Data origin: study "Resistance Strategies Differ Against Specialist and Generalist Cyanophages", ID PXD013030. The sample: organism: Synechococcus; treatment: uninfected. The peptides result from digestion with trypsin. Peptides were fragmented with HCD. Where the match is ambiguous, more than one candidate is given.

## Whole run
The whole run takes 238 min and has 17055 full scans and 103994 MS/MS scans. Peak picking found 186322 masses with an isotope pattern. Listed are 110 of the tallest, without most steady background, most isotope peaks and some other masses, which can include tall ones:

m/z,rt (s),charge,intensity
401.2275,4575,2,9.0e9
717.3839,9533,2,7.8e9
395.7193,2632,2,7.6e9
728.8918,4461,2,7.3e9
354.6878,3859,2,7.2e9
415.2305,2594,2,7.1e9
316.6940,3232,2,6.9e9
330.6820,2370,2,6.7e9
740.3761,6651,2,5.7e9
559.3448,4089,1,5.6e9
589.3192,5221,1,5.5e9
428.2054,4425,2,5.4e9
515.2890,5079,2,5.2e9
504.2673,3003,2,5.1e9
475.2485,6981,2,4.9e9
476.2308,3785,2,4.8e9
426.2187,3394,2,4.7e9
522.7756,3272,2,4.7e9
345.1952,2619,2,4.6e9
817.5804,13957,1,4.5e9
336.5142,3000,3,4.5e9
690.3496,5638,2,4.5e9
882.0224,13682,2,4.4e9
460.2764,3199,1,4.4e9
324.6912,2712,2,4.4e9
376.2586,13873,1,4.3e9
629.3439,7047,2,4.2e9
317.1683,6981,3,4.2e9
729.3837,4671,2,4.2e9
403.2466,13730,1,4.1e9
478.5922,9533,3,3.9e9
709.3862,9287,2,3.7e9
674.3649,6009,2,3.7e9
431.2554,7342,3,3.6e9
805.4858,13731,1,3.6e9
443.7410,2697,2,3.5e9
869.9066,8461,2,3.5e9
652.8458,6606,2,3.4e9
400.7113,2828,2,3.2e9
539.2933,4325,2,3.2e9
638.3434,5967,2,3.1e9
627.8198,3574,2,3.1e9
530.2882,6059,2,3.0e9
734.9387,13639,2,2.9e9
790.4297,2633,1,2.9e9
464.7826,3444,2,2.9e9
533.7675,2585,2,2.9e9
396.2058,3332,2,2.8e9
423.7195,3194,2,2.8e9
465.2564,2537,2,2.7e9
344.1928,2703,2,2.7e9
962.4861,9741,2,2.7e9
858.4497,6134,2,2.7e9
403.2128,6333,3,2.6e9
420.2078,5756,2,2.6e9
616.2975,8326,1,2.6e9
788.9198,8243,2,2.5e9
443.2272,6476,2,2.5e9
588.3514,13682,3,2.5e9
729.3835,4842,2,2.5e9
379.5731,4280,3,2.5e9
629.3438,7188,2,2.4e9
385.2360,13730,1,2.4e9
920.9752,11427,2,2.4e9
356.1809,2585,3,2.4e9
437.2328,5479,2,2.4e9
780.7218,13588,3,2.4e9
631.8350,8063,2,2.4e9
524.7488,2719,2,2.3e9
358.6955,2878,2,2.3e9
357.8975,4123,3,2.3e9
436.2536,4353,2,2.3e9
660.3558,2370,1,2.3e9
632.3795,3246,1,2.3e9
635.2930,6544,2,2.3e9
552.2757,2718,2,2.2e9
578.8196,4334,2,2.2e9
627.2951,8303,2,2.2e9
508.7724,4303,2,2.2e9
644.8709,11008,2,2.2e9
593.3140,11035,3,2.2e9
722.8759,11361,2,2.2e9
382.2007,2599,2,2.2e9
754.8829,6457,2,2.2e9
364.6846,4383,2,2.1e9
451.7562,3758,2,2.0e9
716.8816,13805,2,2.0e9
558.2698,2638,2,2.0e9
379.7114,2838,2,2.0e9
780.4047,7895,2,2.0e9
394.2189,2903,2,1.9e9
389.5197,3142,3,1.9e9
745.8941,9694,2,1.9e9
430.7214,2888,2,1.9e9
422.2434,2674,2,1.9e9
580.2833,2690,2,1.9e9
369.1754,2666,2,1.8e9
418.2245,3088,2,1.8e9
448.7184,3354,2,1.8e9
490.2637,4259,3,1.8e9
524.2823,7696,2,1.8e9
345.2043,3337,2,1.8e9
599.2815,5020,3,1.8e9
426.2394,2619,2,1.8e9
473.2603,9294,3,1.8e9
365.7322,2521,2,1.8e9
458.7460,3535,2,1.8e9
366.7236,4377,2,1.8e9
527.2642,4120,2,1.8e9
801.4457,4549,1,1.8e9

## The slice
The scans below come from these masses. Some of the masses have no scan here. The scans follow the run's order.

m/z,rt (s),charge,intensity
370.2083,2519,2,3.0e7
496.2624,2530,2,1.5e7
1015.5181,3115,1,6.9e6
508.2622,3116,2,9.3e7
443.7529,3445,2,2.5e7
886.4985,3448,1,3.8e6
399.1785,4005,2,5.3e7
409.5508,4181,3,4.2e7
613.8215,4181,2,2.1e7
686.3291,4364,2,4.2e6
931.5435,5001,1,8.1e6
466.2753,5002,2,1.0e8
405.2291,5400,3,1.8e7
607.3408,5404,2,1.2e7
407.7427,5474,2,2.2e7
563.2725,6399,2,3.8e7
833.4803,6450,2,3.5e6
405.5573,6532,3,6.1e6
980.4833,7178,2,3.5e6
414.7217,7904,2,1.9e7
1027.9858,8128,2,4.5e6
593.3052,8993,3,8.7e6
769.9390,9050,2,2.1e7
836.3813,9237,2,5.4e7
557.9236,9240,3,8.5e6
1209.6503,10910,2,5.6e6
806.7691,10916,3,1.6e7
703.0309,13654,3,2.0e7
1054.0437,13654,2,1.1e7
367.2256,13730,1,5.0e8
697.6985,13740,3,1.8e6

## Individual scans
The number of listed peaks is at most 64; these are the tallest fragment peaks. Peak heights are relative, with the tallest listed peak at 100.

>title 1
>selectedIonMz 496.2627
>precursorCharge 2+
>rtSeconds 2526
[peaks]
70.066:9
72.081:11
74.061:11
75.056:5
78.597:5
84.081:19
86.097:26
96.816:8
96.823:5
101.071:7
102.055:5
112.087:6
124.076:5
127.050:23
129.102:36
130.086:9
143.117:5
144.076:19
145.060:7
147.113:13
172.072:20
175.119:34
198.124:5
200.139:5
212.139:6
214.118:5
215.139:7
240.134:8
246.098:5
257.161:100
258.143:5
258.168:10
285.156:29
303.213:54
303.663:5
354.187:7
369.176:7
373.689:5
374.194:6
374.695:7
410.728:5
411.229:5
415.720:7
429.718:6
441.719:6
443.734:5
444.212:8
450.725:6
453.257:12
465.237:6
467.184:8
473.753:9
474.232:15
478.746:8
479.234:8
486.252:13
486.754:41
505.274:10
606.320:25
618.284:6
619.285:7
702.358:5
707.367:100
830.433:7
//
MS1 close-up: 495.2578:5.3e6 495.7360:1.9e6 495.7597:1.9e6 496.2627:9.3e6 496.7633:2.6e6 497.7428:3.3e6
Likeliest peptide: (+57.02)-NLTTSDKR
Chance of being right: 0.90
Other candidates: none found
Fragment assignments: y1 = 175.119, y2 = 303.213, y4 = 505.274, y5 = 606.320, y5^2 = 303.663, y6 = 707.367, y6^2 = 354.187, y7^2 = 410.728, b1 = 172.072, b2 = 285.156, b3-NH3 = 369.176, a1 = 144.076, a2 = 257.161, int(LT) = 215.139, Imm-T = 74.061, Imm-K-NH3 = 84.081, Imm-L/I = 86.097, Imm-R-NH3 = 112.087, y7^2 M+1 = 411.229

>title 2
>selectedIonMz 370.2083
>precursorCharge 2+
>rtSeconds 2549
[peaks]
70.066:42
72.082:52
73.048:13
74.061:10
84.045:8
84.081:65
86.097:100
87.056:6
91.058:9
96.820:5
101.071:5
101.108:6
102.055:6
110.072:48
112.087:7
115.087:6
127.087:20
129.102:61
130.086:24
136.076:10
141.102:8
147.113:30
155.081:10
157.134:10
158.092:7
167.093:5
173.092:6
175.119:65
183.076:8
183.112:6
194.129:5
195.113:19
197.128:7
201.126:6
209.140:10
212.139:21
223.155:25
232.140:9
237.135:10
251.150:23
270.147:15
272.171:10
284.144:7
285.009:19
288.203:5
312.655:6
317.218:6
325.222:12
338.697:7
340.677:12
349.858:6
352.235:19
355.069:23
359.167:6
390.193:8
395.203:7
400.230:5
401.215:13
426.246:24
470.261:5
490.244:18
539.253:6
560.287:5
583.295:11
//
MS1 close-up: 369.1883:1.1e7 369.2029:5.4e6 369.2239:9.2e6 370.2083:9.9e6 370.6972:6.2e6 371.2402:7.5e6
Likeliest peptide: HVADGIK
Chance of being right: 0.85
Other candidates: another sequence or form - 0.15
Fragment assignments: y1 = 147.113, y3 = 317.218, b2 = 237.135, y1-H2O = 129.102, y1-NH3 = 130.086, a2 = 209.140, Imm-V = 72.082, Imm-K-NH3 = 84.081, Imm-L/I = 86.097, Imm-K = 101.108, Imm-H = 110.072

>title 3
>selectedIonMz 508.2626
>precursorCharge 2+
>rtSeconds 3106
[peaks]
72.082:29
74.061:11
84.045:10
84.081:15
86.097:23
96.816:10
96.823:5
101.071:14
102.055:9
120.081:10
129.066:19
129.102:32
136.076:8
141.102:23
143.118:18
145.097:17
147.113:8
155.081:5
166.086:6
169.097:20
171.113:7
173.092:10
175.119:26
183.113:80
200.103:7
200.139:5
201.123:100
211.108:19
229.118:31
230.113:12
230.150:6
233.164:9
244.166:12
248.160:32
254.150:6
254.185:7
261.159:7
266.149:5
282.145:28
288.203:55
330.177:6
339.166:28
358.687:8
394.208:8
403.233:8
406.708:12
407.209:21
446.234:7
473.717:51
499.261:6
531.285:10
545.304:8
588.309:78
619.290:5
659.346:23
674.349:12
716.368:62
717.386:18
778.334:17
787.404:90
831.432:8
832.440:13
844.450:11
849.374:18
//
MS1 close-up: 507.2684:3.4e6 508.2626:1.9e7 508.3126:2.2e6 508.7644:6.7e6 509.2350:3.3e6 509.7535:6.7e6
Likeliest peptide: EVAGAGQDIR
Chance of being right: 0.99
Other candidates: none found
Fragment assignments: y1 = 175.119, y2 = 288.203, y3 = 403.233, y4 = 531.285, y5 = 588.309, y6 = 659.346, y6^2 = 330.177, y7 = 716.368, y7^2 = 358.687, y8 = 787.404, y8^2 = 394.208, b2 = 229.118, b2-H2O = 211.108, b3-H2O = 282.145, b4-H2O = 339.166, a1 = 102.055, a2 = 201.123, p-H2O^2 = 499.261, int(AG) = 129.066, int(VA-CO) = 143.118, int(VA) = 171.113, int(AGA) = 200.103, Imm-V = 72.082, Imm-E-H2O = 84.045, Imm-L/I = 86.097, Imm-Q = 101.071

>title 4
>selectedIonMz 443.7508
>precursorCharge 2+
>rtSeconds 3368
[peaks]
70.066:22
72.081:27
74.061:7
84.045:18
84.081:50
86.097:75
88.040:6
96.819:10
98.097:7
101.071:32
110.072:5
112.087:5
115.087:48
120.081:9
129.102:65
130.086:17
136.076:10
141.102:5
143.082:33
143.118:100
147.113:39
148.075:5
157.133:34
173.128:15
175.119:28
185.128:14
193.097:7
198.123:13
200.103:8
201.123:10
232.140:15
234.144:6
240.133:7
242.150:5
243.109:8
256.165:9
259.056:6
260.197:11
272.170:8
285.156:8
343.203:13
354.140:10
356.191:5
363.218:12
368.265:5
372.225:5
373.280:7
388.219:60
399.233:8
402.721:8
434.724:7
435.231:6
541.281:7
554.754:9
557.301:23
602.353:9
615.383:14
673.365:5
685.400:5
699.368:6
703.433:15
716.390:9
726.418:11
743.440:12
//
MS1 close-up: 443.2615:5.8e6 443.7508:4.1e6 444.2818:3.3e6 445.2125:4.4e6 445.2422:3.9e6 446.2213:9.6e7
Likeliest peptide: (+57.02)-LNTIPGSK
Chance of being right: 0.90
Other candidates: none found
Fragment assignments: y1 = 147.113, y2 = 234.144, y4 = 388.219, y6 = 602.353, y7 = 716.390, b2 = 285.156, y1-H2O = 129.102, y1-NH3 = 130.086, y5-H2O^2 = 242.150, y7-NH3 = 699.368, a1 = 143.118, Imm-P = 70.066, Imm-T = 74.061, Imm-K-NH3 = 84.081, Imm-L/I = 86.097

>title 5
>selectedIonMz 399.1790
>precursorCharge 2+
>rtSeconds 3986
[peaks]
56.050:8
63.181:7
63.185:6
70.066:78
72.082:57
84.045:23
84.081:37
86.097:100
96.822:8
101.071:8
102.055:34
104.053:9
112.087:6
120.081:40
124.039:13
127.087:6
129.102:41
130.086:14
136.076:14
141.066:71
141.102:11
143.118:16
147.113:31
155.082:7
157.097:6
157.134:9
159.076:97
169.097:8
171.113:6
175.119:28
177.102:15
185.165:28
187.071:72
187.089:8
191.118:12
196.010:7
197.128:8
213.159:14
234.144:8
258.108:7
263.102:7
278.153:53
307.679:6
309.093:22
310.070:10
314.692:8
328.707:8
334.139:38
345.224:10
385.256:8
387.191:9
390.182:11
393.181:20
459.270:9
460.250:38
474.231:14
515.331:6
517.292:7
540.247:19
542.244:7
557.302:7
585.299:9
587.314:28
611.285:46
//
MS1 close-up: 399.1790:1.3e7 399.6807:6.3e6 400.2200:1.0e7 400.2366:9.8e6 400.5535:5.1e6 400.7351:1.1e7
Likeliest peptide: GEAFDMK
Chance of being right: 0.99
Other candidates: none found
Fragment assignments: y1 = 147.113, y2 = 278.153, y3 = 393.181, y4 = 540.247, y5 = 611.285, b2 = 187.071, b3 = 258.108, y1-H2O = 129.102, y1-NH3 = 130.086, a2 = 159.076, int(AFD) = 334.139, Imm-E-H2O = 84.045, Imm-K-NH3 = 84.081, Imm-E = 102.055, Imm-M = 104.053, Imm-F = 120.081

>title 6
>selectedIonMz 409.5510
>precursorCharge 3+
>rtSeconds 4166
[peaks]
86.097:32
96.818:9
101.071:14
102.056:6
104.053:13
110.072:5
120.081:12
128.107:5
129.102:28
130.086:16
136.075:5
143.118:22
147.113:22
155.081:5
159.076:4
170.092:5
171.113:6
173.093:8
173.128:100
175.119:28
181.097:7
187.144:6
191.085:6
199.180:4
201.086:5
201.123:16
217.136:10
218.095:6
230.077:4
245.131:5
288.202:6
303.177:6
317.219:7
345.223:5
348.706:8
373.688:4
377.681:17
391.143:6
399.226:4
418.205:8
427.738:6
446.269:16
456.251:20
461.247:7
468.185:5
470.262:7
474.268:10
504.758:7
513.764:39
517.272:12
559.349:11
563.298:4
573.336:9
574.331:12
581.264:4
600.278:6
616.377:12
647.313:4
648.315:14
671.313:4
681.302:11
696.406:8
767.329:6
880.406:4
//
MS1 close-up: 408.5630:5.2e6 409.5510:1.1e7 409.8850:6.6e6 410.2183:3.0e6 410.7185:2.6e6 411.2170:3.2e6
Likeliest peptide: TVDGGTHIEGLK
Chance of being right: 0.99
Other candidates: none found
Fragment assignments: y1 = 147.113, y3 = 317.219, y5 = 559.349, y6 = 696.406, y6^2 = 348.706, y7^2 = 399.226, y8^2 = 427.738, y9^2 = 456.251, y10^2 = 513.764, y11^2 = 563.298, b2 = 201.123, y1-H2O = 129.102, y1-NH3 = 130.086, y10-H2O^2 = 504.758, a2 = 173.128, int(GL-CO) = 143.118, int(GT) = 159.076, int(GL) = 171.113, int(DGG) = 230.077, Imm-L/I = 86.097, Imm-E = 102.056, Imm-H = 110.072

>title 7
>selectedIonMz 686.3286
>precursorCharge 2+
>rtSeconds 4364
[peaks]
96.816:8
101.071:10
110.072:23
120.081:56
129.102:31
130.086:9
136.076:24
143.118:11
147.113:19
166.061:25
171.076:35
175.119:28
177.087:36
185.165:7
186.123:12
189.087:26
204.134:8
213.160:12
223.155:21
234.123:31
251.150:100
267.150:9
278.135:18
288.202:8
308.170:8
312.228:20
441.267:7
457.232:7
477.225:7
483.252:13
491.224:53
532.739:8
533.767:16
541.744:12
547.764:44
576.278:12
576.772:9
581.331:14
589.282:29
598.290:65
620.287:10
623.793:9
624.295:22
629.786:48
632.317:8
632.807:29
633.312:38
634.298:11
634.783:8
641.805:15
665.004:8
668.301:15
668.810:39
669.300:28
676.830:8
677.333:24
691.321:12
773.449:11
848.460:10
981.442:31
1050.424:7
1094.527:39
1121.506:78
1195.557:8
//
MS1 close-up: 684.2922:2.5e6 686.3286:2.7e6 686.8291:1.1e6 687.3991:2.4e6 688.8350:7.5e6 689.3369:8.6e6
Likeliest peptide: LHGC(+57.02)RPMEITSA
Chance of being right: 0.99
Other candidates: none found
Fragment assignments: y2 = 177.087, y3 = 278.135, y9^2 = 532.739, y10 = 1121.506, y11^2 = 629.786, b2 = 251.150, b3 = 308.170, b5 = 624.295, b8 = 981.442, b8^2 = 491.224, b9 = 1094.527, b9^2 = 547.764, b10 = 1195.557, b10^2 = 598.290, b11^2 = 641.805, b10-H2O^2 = 589.282, b11-H2O^2 = 632.807, a2 = 223.155, p-H2O^2 = 677.333, int(TS-H2O) = 171.076, int(TS) = 189.087, Imm-H = 110.072, b11-H2O^2 M+1 = 633.312

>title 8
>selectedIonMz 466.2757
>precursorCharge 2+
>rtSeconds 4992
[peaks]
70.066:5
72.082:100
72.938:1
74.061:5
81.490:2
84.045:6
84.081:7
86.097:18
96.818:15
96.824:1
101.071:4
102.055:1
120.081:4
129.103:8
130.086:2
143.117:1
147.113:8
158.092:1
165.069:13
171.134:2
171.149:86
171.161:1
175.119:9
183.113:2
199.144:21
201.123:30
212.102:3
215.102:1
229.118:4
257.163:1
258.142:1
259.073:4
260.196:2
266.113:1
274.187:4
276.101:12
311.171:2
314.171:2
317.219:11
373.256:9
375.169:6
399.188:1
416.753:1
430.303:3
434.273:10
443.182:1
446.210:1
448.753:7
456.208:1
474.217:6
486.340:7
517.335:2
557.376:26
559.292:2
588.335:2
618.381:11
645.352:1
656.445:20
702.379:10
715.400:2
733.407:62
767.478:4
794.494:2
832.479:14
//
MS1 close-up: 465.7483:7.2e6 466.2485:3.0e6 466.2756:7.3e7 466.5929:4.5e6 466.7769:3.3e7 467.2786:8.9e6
Likeliest peptide: M(+15.99)QVAIVVR
Chance of being right: 0.90
Other candidates: none found
Fragment assignments: y1 = 175.119, y2 = 274.187, y3 = 373.256, y4 = 486.340, y5 = 557.376, y6 = 656.445, b2 = 276.101, b3 = 375.169, b4 = 446.210, b5 = 559.292, y1-NH3 = 158.092, y2-NH3 = 257.163, y7-NH3 = 767.478, b2-CH4SO = 212.102, b2-NH3 = 259.073, b3-CH4SO = 311.171, p-CH4SO^2 = 434.273, Imm-V = 72.082, Imm-Q-NH3 = 84.045, Imm-L/I = 86.097, Imm-Q = 101.071

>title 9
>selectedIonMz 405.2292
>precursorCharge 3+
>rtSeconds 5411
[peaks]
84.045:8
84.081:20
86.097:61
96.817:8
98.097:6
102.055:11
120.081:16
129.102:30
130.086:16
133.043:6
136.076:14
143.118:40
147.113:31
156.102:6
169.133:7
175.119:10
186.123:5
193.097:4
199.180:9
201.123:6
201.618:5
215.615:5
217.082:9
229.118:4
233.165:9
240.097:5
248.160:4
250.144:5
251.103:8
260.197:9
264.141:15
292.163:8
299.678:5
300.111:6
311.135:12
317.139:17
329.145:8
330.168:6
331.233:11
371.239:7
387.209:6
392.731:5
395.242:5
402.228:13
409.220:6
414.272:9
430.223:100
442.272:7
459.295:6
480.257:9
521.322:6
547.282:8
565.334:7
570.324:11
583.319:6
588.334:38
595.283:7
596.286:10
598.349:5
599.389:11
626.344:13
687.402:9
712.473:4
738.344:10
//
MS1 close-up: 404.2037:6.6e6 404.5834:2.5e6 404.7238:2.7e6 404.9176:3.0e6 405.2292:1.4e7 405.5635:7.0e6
Likeliest peptide: C(+57.02)RIPVEQALK
Chance of being right: 0.99
Other candidates: none found
Fragment assignments: y1 = 147.113, y2 = 260.197, y3 = 331.233, y4 = 459.295, y5 = 588.334, y6 = 687.402, y7^2 = 392.731, b2 = 317.139, b3 = 430.223, b3^2 = 215.615, b4^2 = 264.141, b5 = 626.344, y1-H2O = 129.102, y1-NH3 = 130.086, y5-H2O = 570.324, b2-NH3 = 300.111, a1 = 133.043, a3 = 402.228, a5 = 598.349, int(VE-CO) = 201.123, int(VE) = 229.118, int(EQA-H2O) = 311.135, int(EQA) = 329.145, Imm-E-H2O = 84.045, Imm-K-NH3 = 84.081, Imm-L/I = 86.097, Imm-E = 102.055

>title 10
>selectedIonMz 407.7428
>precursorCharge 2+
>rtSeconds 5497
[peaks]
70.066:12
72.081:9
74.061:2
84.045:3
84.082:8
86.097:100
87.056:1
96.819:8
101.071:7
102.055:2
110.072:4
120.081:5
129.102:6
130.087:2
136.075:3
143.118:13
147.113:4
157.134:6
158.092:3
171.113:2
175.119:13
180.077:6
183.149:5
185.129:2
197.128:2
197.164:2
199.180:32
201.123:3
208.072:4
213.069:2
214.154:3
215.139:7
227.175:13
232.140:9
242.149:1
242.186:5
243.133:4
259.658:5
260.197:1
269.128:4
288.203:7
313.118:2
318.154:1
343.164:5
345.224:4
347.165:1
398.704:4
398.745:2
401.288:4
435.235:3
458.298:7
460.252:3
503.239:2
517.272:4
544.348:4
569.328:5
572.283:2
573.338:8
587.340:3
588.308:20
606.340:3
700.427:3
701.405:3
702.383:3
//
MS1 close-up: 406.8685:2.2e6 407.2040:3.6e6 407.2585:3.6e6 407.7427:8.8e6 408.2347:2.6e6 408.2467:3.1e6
Likeliest peptide: LLAGLDGR
Chance of being right: 0.99
Other candidates: none found
Fragment assignments: y1 = 175.119, y2 = 232.140, y3 = 347.165, y4 = 460.252, y5 = 517.272, y6 = 588.308, b2 = 227.175, y1-NH3 = 158.092, a2 = 199.180, int(GL-CO) = 143.118, int(LA-CO) = 157.134, int(GL) = 171.113, int(LA) = 185.129, int(LAG) = 242.149, Imm-L/I = 86.097

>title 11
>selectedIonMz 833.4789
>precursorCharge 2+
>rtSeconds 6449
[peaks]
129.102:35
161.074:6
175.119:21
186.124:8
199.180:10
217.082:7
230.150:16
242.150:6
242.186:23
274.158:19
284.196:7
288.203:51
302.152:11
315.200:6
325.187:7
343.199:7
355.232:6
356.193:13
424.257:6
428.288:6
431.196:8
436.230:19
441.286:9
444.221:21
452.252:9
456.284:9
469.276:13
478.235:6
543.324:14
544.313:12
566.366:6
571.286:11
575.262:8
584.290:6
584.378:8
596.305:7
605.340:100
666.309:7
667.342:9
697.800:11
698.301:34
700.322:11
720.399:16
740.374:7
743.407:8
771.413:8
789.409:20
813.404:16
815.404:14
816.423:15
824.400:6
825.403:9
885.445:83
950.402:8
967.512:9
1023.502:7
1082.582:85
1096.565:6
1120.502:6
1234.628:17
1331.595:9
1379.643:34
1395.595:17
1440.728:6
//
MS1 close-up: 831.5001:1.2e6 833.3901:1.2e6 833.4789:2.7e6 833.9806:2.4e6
Likeliest peptide: LIGATKPLEAEPGTIR
Chance of being right: 0.99
Other candidates: none found
Fragment assignments: y1 = 175.119, y2 = 288.203, y5 = 543.324, y7 = 743.407, y10 = 1082.582, y14^2 = 720.399, b3 = 284.196, b4 = 355.232, b5 = 456.284, b6 = 584.378, y9-H2O = 967.512, b6-H2O = 566.366, a2 = 199.180, a5 = 428.288, int(IGA) = 242.150, int(IGAT) = 343.199

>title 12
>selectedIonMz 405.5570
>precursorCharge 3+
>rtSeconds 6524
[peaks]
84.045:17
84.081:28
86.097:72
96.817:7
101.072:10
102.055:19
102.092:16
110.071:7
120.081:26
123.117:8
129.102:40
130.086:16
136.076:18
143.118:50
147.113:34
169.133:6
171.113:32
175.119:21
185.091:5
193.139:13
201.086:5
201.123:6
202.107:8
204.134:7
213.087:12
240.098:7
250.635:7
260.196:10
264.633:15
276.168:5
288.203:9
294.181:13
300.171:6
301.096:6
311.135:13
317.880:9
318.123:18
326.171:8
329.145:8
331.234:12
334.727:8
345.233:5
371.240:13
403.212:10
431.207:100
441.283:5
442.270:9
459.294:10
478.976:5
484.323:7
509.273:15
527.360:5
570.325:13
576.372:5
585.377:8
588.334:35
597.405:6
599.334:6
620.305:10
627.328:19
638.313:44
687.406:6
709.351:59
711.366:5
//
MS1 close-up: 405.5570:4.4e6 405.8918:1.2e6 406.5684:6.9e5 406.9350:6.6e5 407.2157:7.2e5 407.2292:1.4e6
Relative to scan 9, the neutral mass is about 0.98 Da heavier. Recurring here: scan 9's y1, y2, y3, y4, y5 and y6. Shifted by that mass, divided by the ion's charge: that scan's b2 to 318.123, b3 to 431.207, b4^2 to 264.633, b5 to 627.328.
Likeliest peptide: C(+57.02)R(+0.98)IPVEQALK
Chance of being right: 0.90
Other candidates: none found
Fragment assignments: y1 = 147.113, y2 = 260.196, y3 = 331.234, y4 = 459.294, y5 = 588.334, y6 = 687.406, b2 = 318.123, b3 = 431.207, b4^2 = 264.633, b5 = 627.328, y1-H2O = 129.102, y1-NH3 = 130.086, y4-H2O = 441.283, y4-NH3 = 442.270, y5-H2O = 570.325, b2-NH3 = 301.096, a3 = 403.212, a5 = 599.334, int(EQA-H2O) = 311.135, int(PVE) = 326.171, int(EQA) = 329.145, Imm-E-H2O = 84.045, Imm-K-NH3 = 84.081, Imm-L/I = 86.097, Imm-Q = 101.072, Imm-E = 102.055

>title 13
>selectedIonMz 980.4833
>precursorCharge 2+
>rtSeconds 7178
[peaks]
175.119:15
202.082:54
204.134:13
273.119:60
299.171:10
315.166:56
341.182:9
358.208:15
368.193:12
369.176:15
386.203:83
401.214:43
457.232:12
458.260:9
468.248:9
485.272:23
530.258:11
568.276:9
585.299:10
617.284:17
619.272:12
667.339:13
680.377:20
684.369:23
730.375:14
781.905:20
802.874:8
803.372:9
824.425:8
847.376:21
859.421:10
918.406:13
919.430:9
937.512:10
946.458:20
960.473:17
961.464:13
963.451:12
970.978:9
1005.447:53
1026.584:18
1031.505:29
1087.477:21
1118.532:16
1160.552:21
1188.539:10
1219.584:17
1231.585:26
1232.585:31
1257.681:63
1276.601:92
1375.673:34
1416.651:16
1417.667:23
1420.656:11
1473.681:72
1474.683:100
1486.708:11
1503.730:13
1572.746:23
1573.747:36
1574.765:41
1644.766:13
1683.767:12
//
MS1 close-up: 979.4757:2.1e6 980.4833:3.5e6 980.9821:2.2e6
Likeliest peptide: SNAIAQVGTISAGNDEEVGK
Chance of being right: 0.99
Other candidates: none found
Fragment assignments: y2 = 204.134, y8 = 847.376, y10 = 1005.447, y11 = 1118.532, y12 = 1219.584, y13 = 1276.601, y14 = 1375.673, y15 = 1503.730, y16 = 1574.765, b2 = 202.082, b3 = 273.119, b4 = 386.203, b6 = 585.299, b7 = 684.369, y15-NH3 = 1486.708, b4-H2O = 368.193, b4-NH3 = 369.176, b6-NH3 = 568.276, b7-NH3 = 667.339, b9-H2O = 824.425, b10-H2O = 937.512, a4 = 358.208, int(NAI) = 299.171

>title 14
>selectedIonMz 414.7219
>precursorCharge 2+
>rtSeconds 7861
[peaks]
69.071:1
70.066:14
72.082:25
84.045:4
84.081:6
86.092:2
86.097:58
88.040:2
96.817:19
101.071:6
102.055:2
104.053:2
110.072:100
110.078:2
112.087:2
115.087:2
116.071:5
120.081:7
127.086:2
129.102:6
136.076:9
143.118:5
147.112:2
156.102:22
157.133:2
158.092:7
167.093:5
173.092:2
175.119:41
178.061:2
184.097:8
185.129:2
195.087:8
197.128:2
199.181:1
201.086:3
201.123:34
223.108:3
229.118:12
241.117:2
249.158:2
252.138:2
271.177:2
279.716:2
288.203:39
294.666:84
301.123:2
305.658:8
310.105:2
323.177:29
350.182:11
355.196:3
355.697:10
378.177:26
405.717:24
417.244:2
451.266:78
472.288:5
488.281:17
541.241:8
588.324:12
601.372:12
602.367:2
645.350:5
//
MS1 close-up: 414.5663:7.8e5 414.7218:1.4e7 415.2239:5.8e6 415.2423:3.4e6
Likeliest peptide: no reliable match

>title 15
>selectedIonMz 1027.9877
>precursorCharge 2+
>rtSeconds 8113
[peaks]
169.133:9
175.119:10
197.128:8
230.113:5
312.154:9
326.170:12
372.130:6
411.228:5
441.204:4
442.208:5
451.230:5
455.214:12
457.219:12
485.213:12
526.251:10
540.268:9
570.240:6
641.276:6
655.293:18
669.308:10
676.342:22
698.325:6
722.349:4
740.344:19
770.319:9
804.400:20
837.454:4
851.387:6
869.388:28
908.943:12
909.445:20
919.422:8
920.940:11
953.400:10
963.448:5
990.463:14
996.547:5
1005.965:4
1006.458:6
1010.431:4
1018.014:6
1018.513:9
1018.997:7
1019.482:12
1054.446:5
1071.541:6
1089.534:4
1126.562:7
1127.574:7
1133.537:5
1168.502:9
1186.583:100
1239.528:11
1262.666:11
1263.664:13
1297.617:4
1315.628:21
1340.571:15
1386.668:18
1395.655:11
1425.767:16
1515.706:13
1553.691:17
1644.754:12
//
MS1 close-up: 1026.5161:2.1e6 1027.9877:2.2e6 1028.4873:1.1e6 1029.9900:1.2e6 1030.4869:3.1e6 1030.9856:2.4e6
Likeliest peptide: VDPVEEAEPVADQPGAFER
Chance of being right: 0.99
Other candidates: none found
Fragment assignments: y1 = 175.119, y3 = 451.230, y6 = 676.342, y7 = 804.400, y8 = 919.422, y9 = 990.463, y10 = 1089.534, y11 = 1186.583, y12 = 1315.628, y13 = 1386.668, y14 = 1515.706, y15 = 1644.754, y17^2 = 920.940, b3 = 312.154, b4 = 411.228, b5 = 540.268, b6 = 669.308, b7 = 740.344, b8 = 869.388, y12-H2O = 1297.617, b8-H2O = 851.387, p-NH3^2 = 1019.482, int(PV-CO) = 169.133, int(PV) = 197.128, int(PVE) = 326.170, int(PVEE) = 455.214, int(PVEEA) = 526.251, int(PVEEAE) = 655.293

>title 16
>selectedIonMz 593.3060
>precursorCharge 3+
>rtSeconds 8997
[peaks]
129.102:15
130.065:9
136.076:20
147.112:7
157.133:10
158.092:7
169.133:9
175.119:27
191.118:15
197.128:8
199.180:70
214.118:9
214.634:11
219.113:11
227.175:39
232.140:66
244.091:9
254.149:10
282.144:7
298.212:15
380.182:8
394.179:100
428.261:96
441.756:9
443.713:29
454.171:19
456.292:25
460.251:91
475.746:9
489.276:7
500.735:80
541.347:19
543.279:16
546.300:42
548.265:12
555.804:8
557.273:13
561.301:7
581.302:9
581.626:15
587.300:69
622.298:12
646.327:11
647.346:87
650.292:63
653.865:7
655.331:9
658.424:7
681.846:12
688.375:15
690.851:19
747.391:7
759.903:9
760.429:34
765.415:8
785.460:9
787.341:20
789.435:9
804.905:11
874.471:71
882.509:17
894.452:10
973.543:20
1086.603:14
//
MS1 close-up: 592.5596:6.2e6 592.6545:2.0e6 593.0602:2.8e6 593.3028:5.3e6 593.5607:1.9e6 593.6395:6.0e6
Likeliest peptide: no confident match

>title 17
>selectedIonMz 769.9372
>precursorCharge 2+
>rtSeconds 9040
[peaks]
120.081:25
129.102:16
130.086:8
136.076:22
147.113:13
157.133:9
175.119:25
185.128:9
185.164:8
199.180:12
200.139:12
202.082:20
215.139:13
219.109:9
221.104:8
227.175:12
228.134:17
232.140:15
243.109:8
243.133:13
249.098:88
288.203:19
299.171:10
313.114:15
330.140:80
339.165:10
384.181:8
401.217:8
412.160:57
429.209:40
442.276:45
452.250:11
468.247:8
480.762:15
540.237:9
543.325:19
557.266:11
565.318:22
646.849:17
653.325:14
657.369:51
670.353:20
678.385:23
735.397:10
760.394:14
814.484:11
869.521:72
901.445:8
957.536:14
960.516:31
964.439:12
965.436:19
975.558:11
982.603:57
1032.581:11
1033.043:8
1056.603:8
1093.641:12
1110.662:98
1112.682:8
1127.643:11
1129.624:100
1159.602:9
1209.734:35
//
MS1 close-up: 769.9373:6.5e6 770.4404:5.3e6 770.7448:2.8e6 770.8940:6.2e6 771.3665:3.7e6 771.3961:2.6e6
Likeliest peptide: SNQVQLVINTPIGR
Chance of being right: 0.99
Other candidates: none found
Fragment assignments: y1 = 175.119, y2 = 232.140, y4 = 442.276, y5 = 543.325, y6 = 657.369, y8 = 869.521, y9 = 982.603, y10 = 1110.662, y11 = 1209.734, b2 = 202.082, b3 = 330.140, b4 = 429.209, b5 = 557.266, b6 = 670.353, y10-NH3 = 1093.641, b3-NH3 = 313.114, b5-NH3 = 540.237, b6-NH3 = 653.325, a4 = 401.217, int(QV-CO) = 200.139, int(QV) = 228.134, int(NQ) = 243.109

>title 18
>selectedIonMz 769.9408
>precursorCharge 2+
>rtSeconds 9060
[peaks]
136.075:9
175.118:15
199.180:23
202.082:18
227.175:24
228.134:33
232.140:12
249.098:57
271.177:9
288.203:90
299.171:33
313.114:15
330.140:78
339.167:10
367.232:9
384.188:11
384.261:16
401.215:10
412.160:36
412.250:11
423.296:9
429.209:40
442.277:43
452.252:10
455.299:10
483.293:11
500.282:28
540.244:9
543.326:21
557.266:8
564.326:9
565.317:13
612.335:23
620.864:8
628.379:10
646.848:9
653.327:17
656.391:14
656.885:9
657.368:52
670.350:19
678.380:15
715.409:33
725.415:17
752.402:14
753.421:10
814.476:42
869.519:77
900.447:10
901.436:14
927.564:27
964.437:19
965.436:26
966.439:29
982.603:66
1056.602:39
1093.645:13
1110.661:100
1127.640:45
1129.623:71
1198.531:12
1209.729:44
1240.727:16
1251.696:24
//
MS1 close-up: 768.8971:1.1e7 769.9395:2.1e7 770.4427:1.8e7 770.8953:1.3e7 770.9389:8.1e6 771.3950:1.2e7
The same precursor as scan 17 and at about the same time. Shared peaks include that scan's y2, y4, y5, y6, y8, y9, y10 and y11.
Likeliest peptide: SNQVQLVINTPIGR
Chance of being right: 0.90
Other candidates: none found
Fragment assignments: y1 = 175.118, y2 = 232.140, y4 = 442.277, y5 = 543.326, y6 = 657.368, y8 = 869.519, y9 = 982.603, y10 = 1110.661, y11 = 1209.729, b2 = 202.082, b3 = 330.140, b4 = 429.209, b5 = 557.266, b6 = 670.350, y7-NH3 = 753.421, y9-NH3^2 = 483.293, y10-NH3 = 1093.645, b3-NH3 = 313.114, b5-NH3 = 540.244, b6-NH3 = 653.327, a4 = 401.215
Apparently also in the isolation window: AGVALAEIVSKPDLR, charge 2, m/z 769.95; its peaks: b3 = 228.134, y2 = 288.203, b4 = 299.171, y4 = 500.282, b7 = 612.335, y5 = 628.379, y6 = 715.409, b8 = 725.415, y7 = 814.476, y8 = 927.564, y9 = 1056.602, y10 = 1127.640, y11 = 1240.727, b13 = 1251.696

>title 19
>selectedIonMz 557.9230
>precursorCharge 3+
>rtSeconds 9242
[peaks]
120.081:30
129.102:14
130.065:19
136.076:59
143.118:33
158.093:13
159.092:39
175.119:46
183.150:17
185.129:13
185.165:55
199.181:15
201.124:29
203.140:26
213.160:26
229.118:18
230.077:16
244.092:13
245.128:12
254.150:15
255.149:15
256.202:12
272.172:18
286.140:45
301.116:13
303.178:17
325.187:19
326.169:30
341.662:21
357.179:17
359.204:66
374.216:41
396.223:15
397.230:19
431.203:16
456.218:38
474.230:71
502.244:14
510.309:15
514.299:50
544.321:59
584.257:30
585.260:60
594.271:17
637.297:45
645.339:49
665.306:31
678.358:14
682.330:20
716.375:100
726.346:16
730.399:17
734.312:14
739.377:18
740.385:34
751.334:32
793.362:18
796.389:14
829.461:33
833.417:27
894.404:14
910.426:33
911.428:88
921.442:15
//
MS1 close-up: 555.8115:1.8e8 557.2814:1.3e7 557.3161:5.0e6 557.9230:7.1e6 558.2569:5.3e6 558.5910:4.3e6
Likeliest peptide: YPFWAQQNYDSPR
Chance of being right: 0.99
Other candidates: none found
Fragment assignments: y1 = 175.119, y2 = 272.172, y3 = 359.204, y4 = 474.230, y5 = 637.297, y6 = 751.334, b4 = 594.271, b5 = 665.306, b6 = 793.362, y1-NH3 = 158.093, y2-NH3 = 255.149, y4-H2O = 456.218, y6-NH3 = 734.312, y7-H2O^2 = 431.203, int(PFWA) = 502.244, Imm-F = 120.081, Imm-Y = 136.076, Imm-W = 159.092

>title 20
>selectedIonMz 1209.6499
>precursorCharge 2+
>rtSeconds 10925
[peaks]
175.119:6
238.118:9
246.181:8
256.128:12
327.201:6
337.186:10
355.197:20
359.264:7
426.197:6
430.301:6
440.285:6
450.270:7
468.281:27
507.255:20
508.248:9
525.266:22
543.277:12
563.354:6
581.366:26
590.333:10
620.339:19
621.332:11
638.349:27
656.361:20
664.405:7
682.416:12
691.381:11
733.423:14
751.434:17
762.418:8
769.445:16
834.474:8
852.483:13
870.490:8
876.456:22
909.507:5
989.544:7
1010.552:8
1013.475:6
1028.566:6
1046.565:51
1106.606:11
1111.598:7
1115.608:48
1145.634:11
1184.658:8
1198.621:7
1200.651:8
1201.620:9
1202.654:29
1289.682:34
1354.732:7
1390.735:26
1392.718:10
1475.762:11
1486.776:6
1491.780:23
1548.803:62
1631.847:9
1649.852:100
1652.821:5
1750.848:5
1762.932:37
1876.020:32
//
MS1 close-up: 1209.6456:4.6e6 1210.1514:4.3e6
Likeliest peptide: STPGTVLITGTTSGVGLNATC(+57.02)ALVK
Chance of being right: 0.99
Other candidates: none found
Fragment assignments: y2 = 246.181, y3 = 359.264, y4 = 430.301, y5 = 590.333, y6 = 691.381, y7 = 762.418, y8 = 876.456, y9 = 989.544, y10 = 1046.565, y11 = 1145.634, y12 = 1202.654, y13 = 1289.682, y14 = 1390.735, y15 = 1491.780, y16 = 1548.803, y17 = 1649.852, y18 = 1762.932, y19 = 1876.020, y23^2 = 1115.608, b6 = 543.277, b7 = 656.361, b8 = 769.445, b9 = 870.490, b11 = 1028.566, y17-H2O = 1631.847, y23-H2O^2 = 1106.606, b5-H2O = 426.197, b6-H2O = 525.266, b7-H2O = 638.349, b8-H2O = 751.434, b9-H2O = 852.483, b10-H2O = 909.507, b11-H2O = 1010.552, b12-H2O = 1111.598, b13-H2O = 1198.621, p-H2O^2 = 1200.651, int(TPG-H2O) = 238.118, int(TPG) = 256.128, int(GVGL) = 327.201, int(PGTV) = 355.197, int(PGTVL) = 468.281, int(PGTVLI) = 581.366

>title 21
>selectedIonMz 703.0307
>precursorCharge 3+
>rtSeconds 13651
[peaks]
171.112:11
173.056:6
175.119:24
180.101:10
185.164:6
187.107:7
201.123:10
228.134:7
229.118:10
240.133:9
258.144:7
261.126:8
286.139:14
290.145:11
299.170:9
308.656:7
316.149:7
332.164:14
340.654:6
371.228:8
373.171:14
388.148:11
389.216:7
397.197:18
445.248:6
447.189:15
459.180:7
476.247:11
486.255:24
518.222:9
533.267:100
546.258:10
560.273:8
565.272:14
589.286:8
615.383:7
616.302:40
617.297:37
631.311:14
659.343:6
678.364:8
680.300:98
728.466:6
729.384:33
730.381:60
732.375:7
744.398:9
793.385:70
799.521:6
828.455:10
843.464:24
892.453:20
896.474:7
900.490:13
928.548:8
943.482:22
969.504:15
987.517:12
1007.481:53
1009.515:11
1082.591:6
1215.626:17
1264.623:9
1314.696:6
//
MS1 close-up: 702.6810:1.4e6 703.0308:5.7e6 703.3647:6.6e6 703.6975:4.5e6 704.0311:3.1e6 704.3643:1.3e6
Likeliest peptide: VADIM(+15.99)AILGSIDVIM(+15.99)GSVDR
Chance of being right: 0.99
Other candidates: none found
Fragment assignments: y1 = 175.119, y2 = 290.145, y3 = 389.216, y4 = 476.247, y5 = 533.267, y6 = 680.300, y6^2 = 340.654, y7 = 793.385, y7^2 = 397.197, y8 = 892.453, y9 = 1007.481, y12 = 1264.623, b2 = 171.112, b3 = 286.139, b5 = 546.258, b6 = 617.297, b7 = 730.381, b8 = 843.464, b9 = 900.490, b10 = 987.517, b12 = 1215.626, b13 = 1314.696, y6-CH4SO = 616.302, y6-CH4SO^2 = 308.656, y7-CH4SO = 729.384, y8-CH4SO = 828.455, y9-CH4SO = 943.482, b10-H2O = 969.504, b11-H2O = 1082.591, a3 = 258.144, int(SV) = 187.107, int(SI) = 201.123, int(DI) = 229.118, int(IM(+15.99)) = 261.126, int(SID) = 316.149, int(IM(+15.99)A) = 332.164, int(ILGS) = 371.228, int(GSID) = 373.171, int(IM(+15.99)AI) = 445.248, int(ADIM(+15.99)) = 447.189

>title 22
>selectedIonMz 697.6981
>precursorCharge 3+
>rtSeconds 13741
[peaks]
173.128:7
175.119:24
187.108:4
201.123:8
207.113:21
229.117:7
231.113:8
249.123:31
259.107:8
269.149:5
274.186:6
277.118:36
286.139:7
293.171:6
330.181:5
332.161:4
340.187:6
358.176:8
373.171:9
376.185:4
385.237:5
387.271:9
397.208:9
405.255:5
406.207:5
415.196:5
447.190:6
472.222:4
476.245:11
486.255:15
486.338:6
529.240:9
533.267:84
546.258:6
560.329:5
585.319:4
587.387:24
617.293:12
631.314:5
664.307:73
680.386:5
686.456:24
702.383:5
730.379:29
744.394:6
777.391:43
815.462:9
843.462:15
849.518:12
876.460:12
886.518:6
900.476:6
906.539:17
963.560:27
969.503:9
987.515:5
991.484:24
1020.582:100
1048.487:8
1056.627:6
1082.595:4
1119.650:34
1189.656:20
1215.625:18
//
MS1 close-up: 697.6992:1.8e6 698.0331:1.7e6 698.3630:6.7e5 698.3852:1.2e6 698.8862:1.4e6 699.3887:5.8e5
Relative to scan 21, this peptide measures about 16.00 Da lighter. The peaks in common include that scan's b7, b8, b9, b10, b12, y1, y4 and y5. Moved by the same mass: scan 21's y6 to 664.307, y7 to 777.391, y8 to 876.460, y9 to 991.484.
Likeliest peptide: VADIM(+15.99)AILGSIDVIMGSVDR
Chance of being right: 0.99
Other candidates: none found
Fragment assignments: y1 = 175.119, y4 = 476.245, y5 = 533.267, y6 = 664.307, y7 = 777.391, y8 = 876.460, y9 = 991.484, b3 = 286.139, b5 = 546.258, b6 = 617.293, b7 = 730.379, b8 = 843.462, b9 = 900.476, b10 = 987.515, b12 = 1215.625, b10-H2O = 969.503, b11-H2O = 1082.595, a7 = 702.383, a8 = 815.462, int(IM(+15.99)A) = 332.161, int(GSID) = 373.171, int(ADIM(+15.99)) = 447.190
Apparently also in the isolation window: EFVGGGYVTVLVR, charge 2, m/z 698.39; its peaks: y2 = 274.186, b2 = 277.118, b3 = 376.185, y3 = 387.271, y4 = 486.338, y5 = 587.387, y6 = 686.456, y7 = 849.518, y8 = 906.539, y9 = 963.560, y10 = 1020.582, y11 = 1119.650

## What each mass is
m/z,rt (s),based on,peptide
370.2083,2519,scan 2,HVADGIK
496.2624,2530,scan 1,(+57.02)-NLTTSDKR
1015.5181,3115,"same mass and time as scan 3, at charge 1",EVAGAGQDIR
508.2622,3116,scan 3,EVAGAGQDIR
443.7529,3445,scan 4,(+57.02)-LNTIPGSK
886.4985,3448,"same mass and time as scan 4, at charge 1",(+57.02)-LNTIPGSK
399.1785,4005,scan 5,GEAFDMK
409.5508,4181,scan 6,TVDGGTHIEGLK
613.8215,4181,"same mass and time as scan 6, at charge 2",TVDGGTHIEGLK
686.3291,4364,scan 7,LHGC(+57.02)RPMEITSA
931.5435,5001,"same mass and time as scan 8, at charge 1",M(+15.99)QVAIVVR
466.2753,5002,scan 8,M(+15.99)QVAIVVR
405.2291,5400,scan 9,C(+57.02)RIPVEQALK
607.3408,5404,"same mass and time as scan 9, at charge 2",C(+57.02)RIPVEQALK
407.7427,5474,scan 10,LLAGLDGR
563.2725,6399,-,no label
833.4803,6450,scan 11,LIGATKPLEAEPGTIR
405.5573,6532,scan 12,C(+57.02)R(+0.98)IPVEQALK
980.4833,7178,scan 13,SNAIAQVGTISAGNDEEVGK
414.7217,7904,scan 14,no label
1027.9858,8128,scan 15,VDPVEEAEPVADQPGAFER
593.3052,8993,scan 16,no label
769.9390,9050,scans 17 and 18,SNQVQLVINTPIGR
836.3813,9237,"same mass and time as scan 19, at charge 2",YPFWAQQNYDSPR
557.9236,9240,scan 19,YPFWAQQNYDSPR
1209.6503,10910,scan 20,STPGTVLITGTTSGVGLNATC(+57.02)ALVK
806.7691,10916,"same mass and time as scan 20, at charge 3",STPGTVLITGTTSGVGLNATC(+57.02)ALVK
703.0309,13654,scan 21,VADIM(+15.99)AILGSIDVIM(+15.99)GSVDR
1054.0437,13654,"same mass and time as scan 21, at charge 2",VADIM(+15.99)AILGSIDVIM(+15.99)GSVDR
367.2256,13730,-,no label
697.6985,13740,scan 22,VADIM(+15.99)AILGSIDVIMGSVDR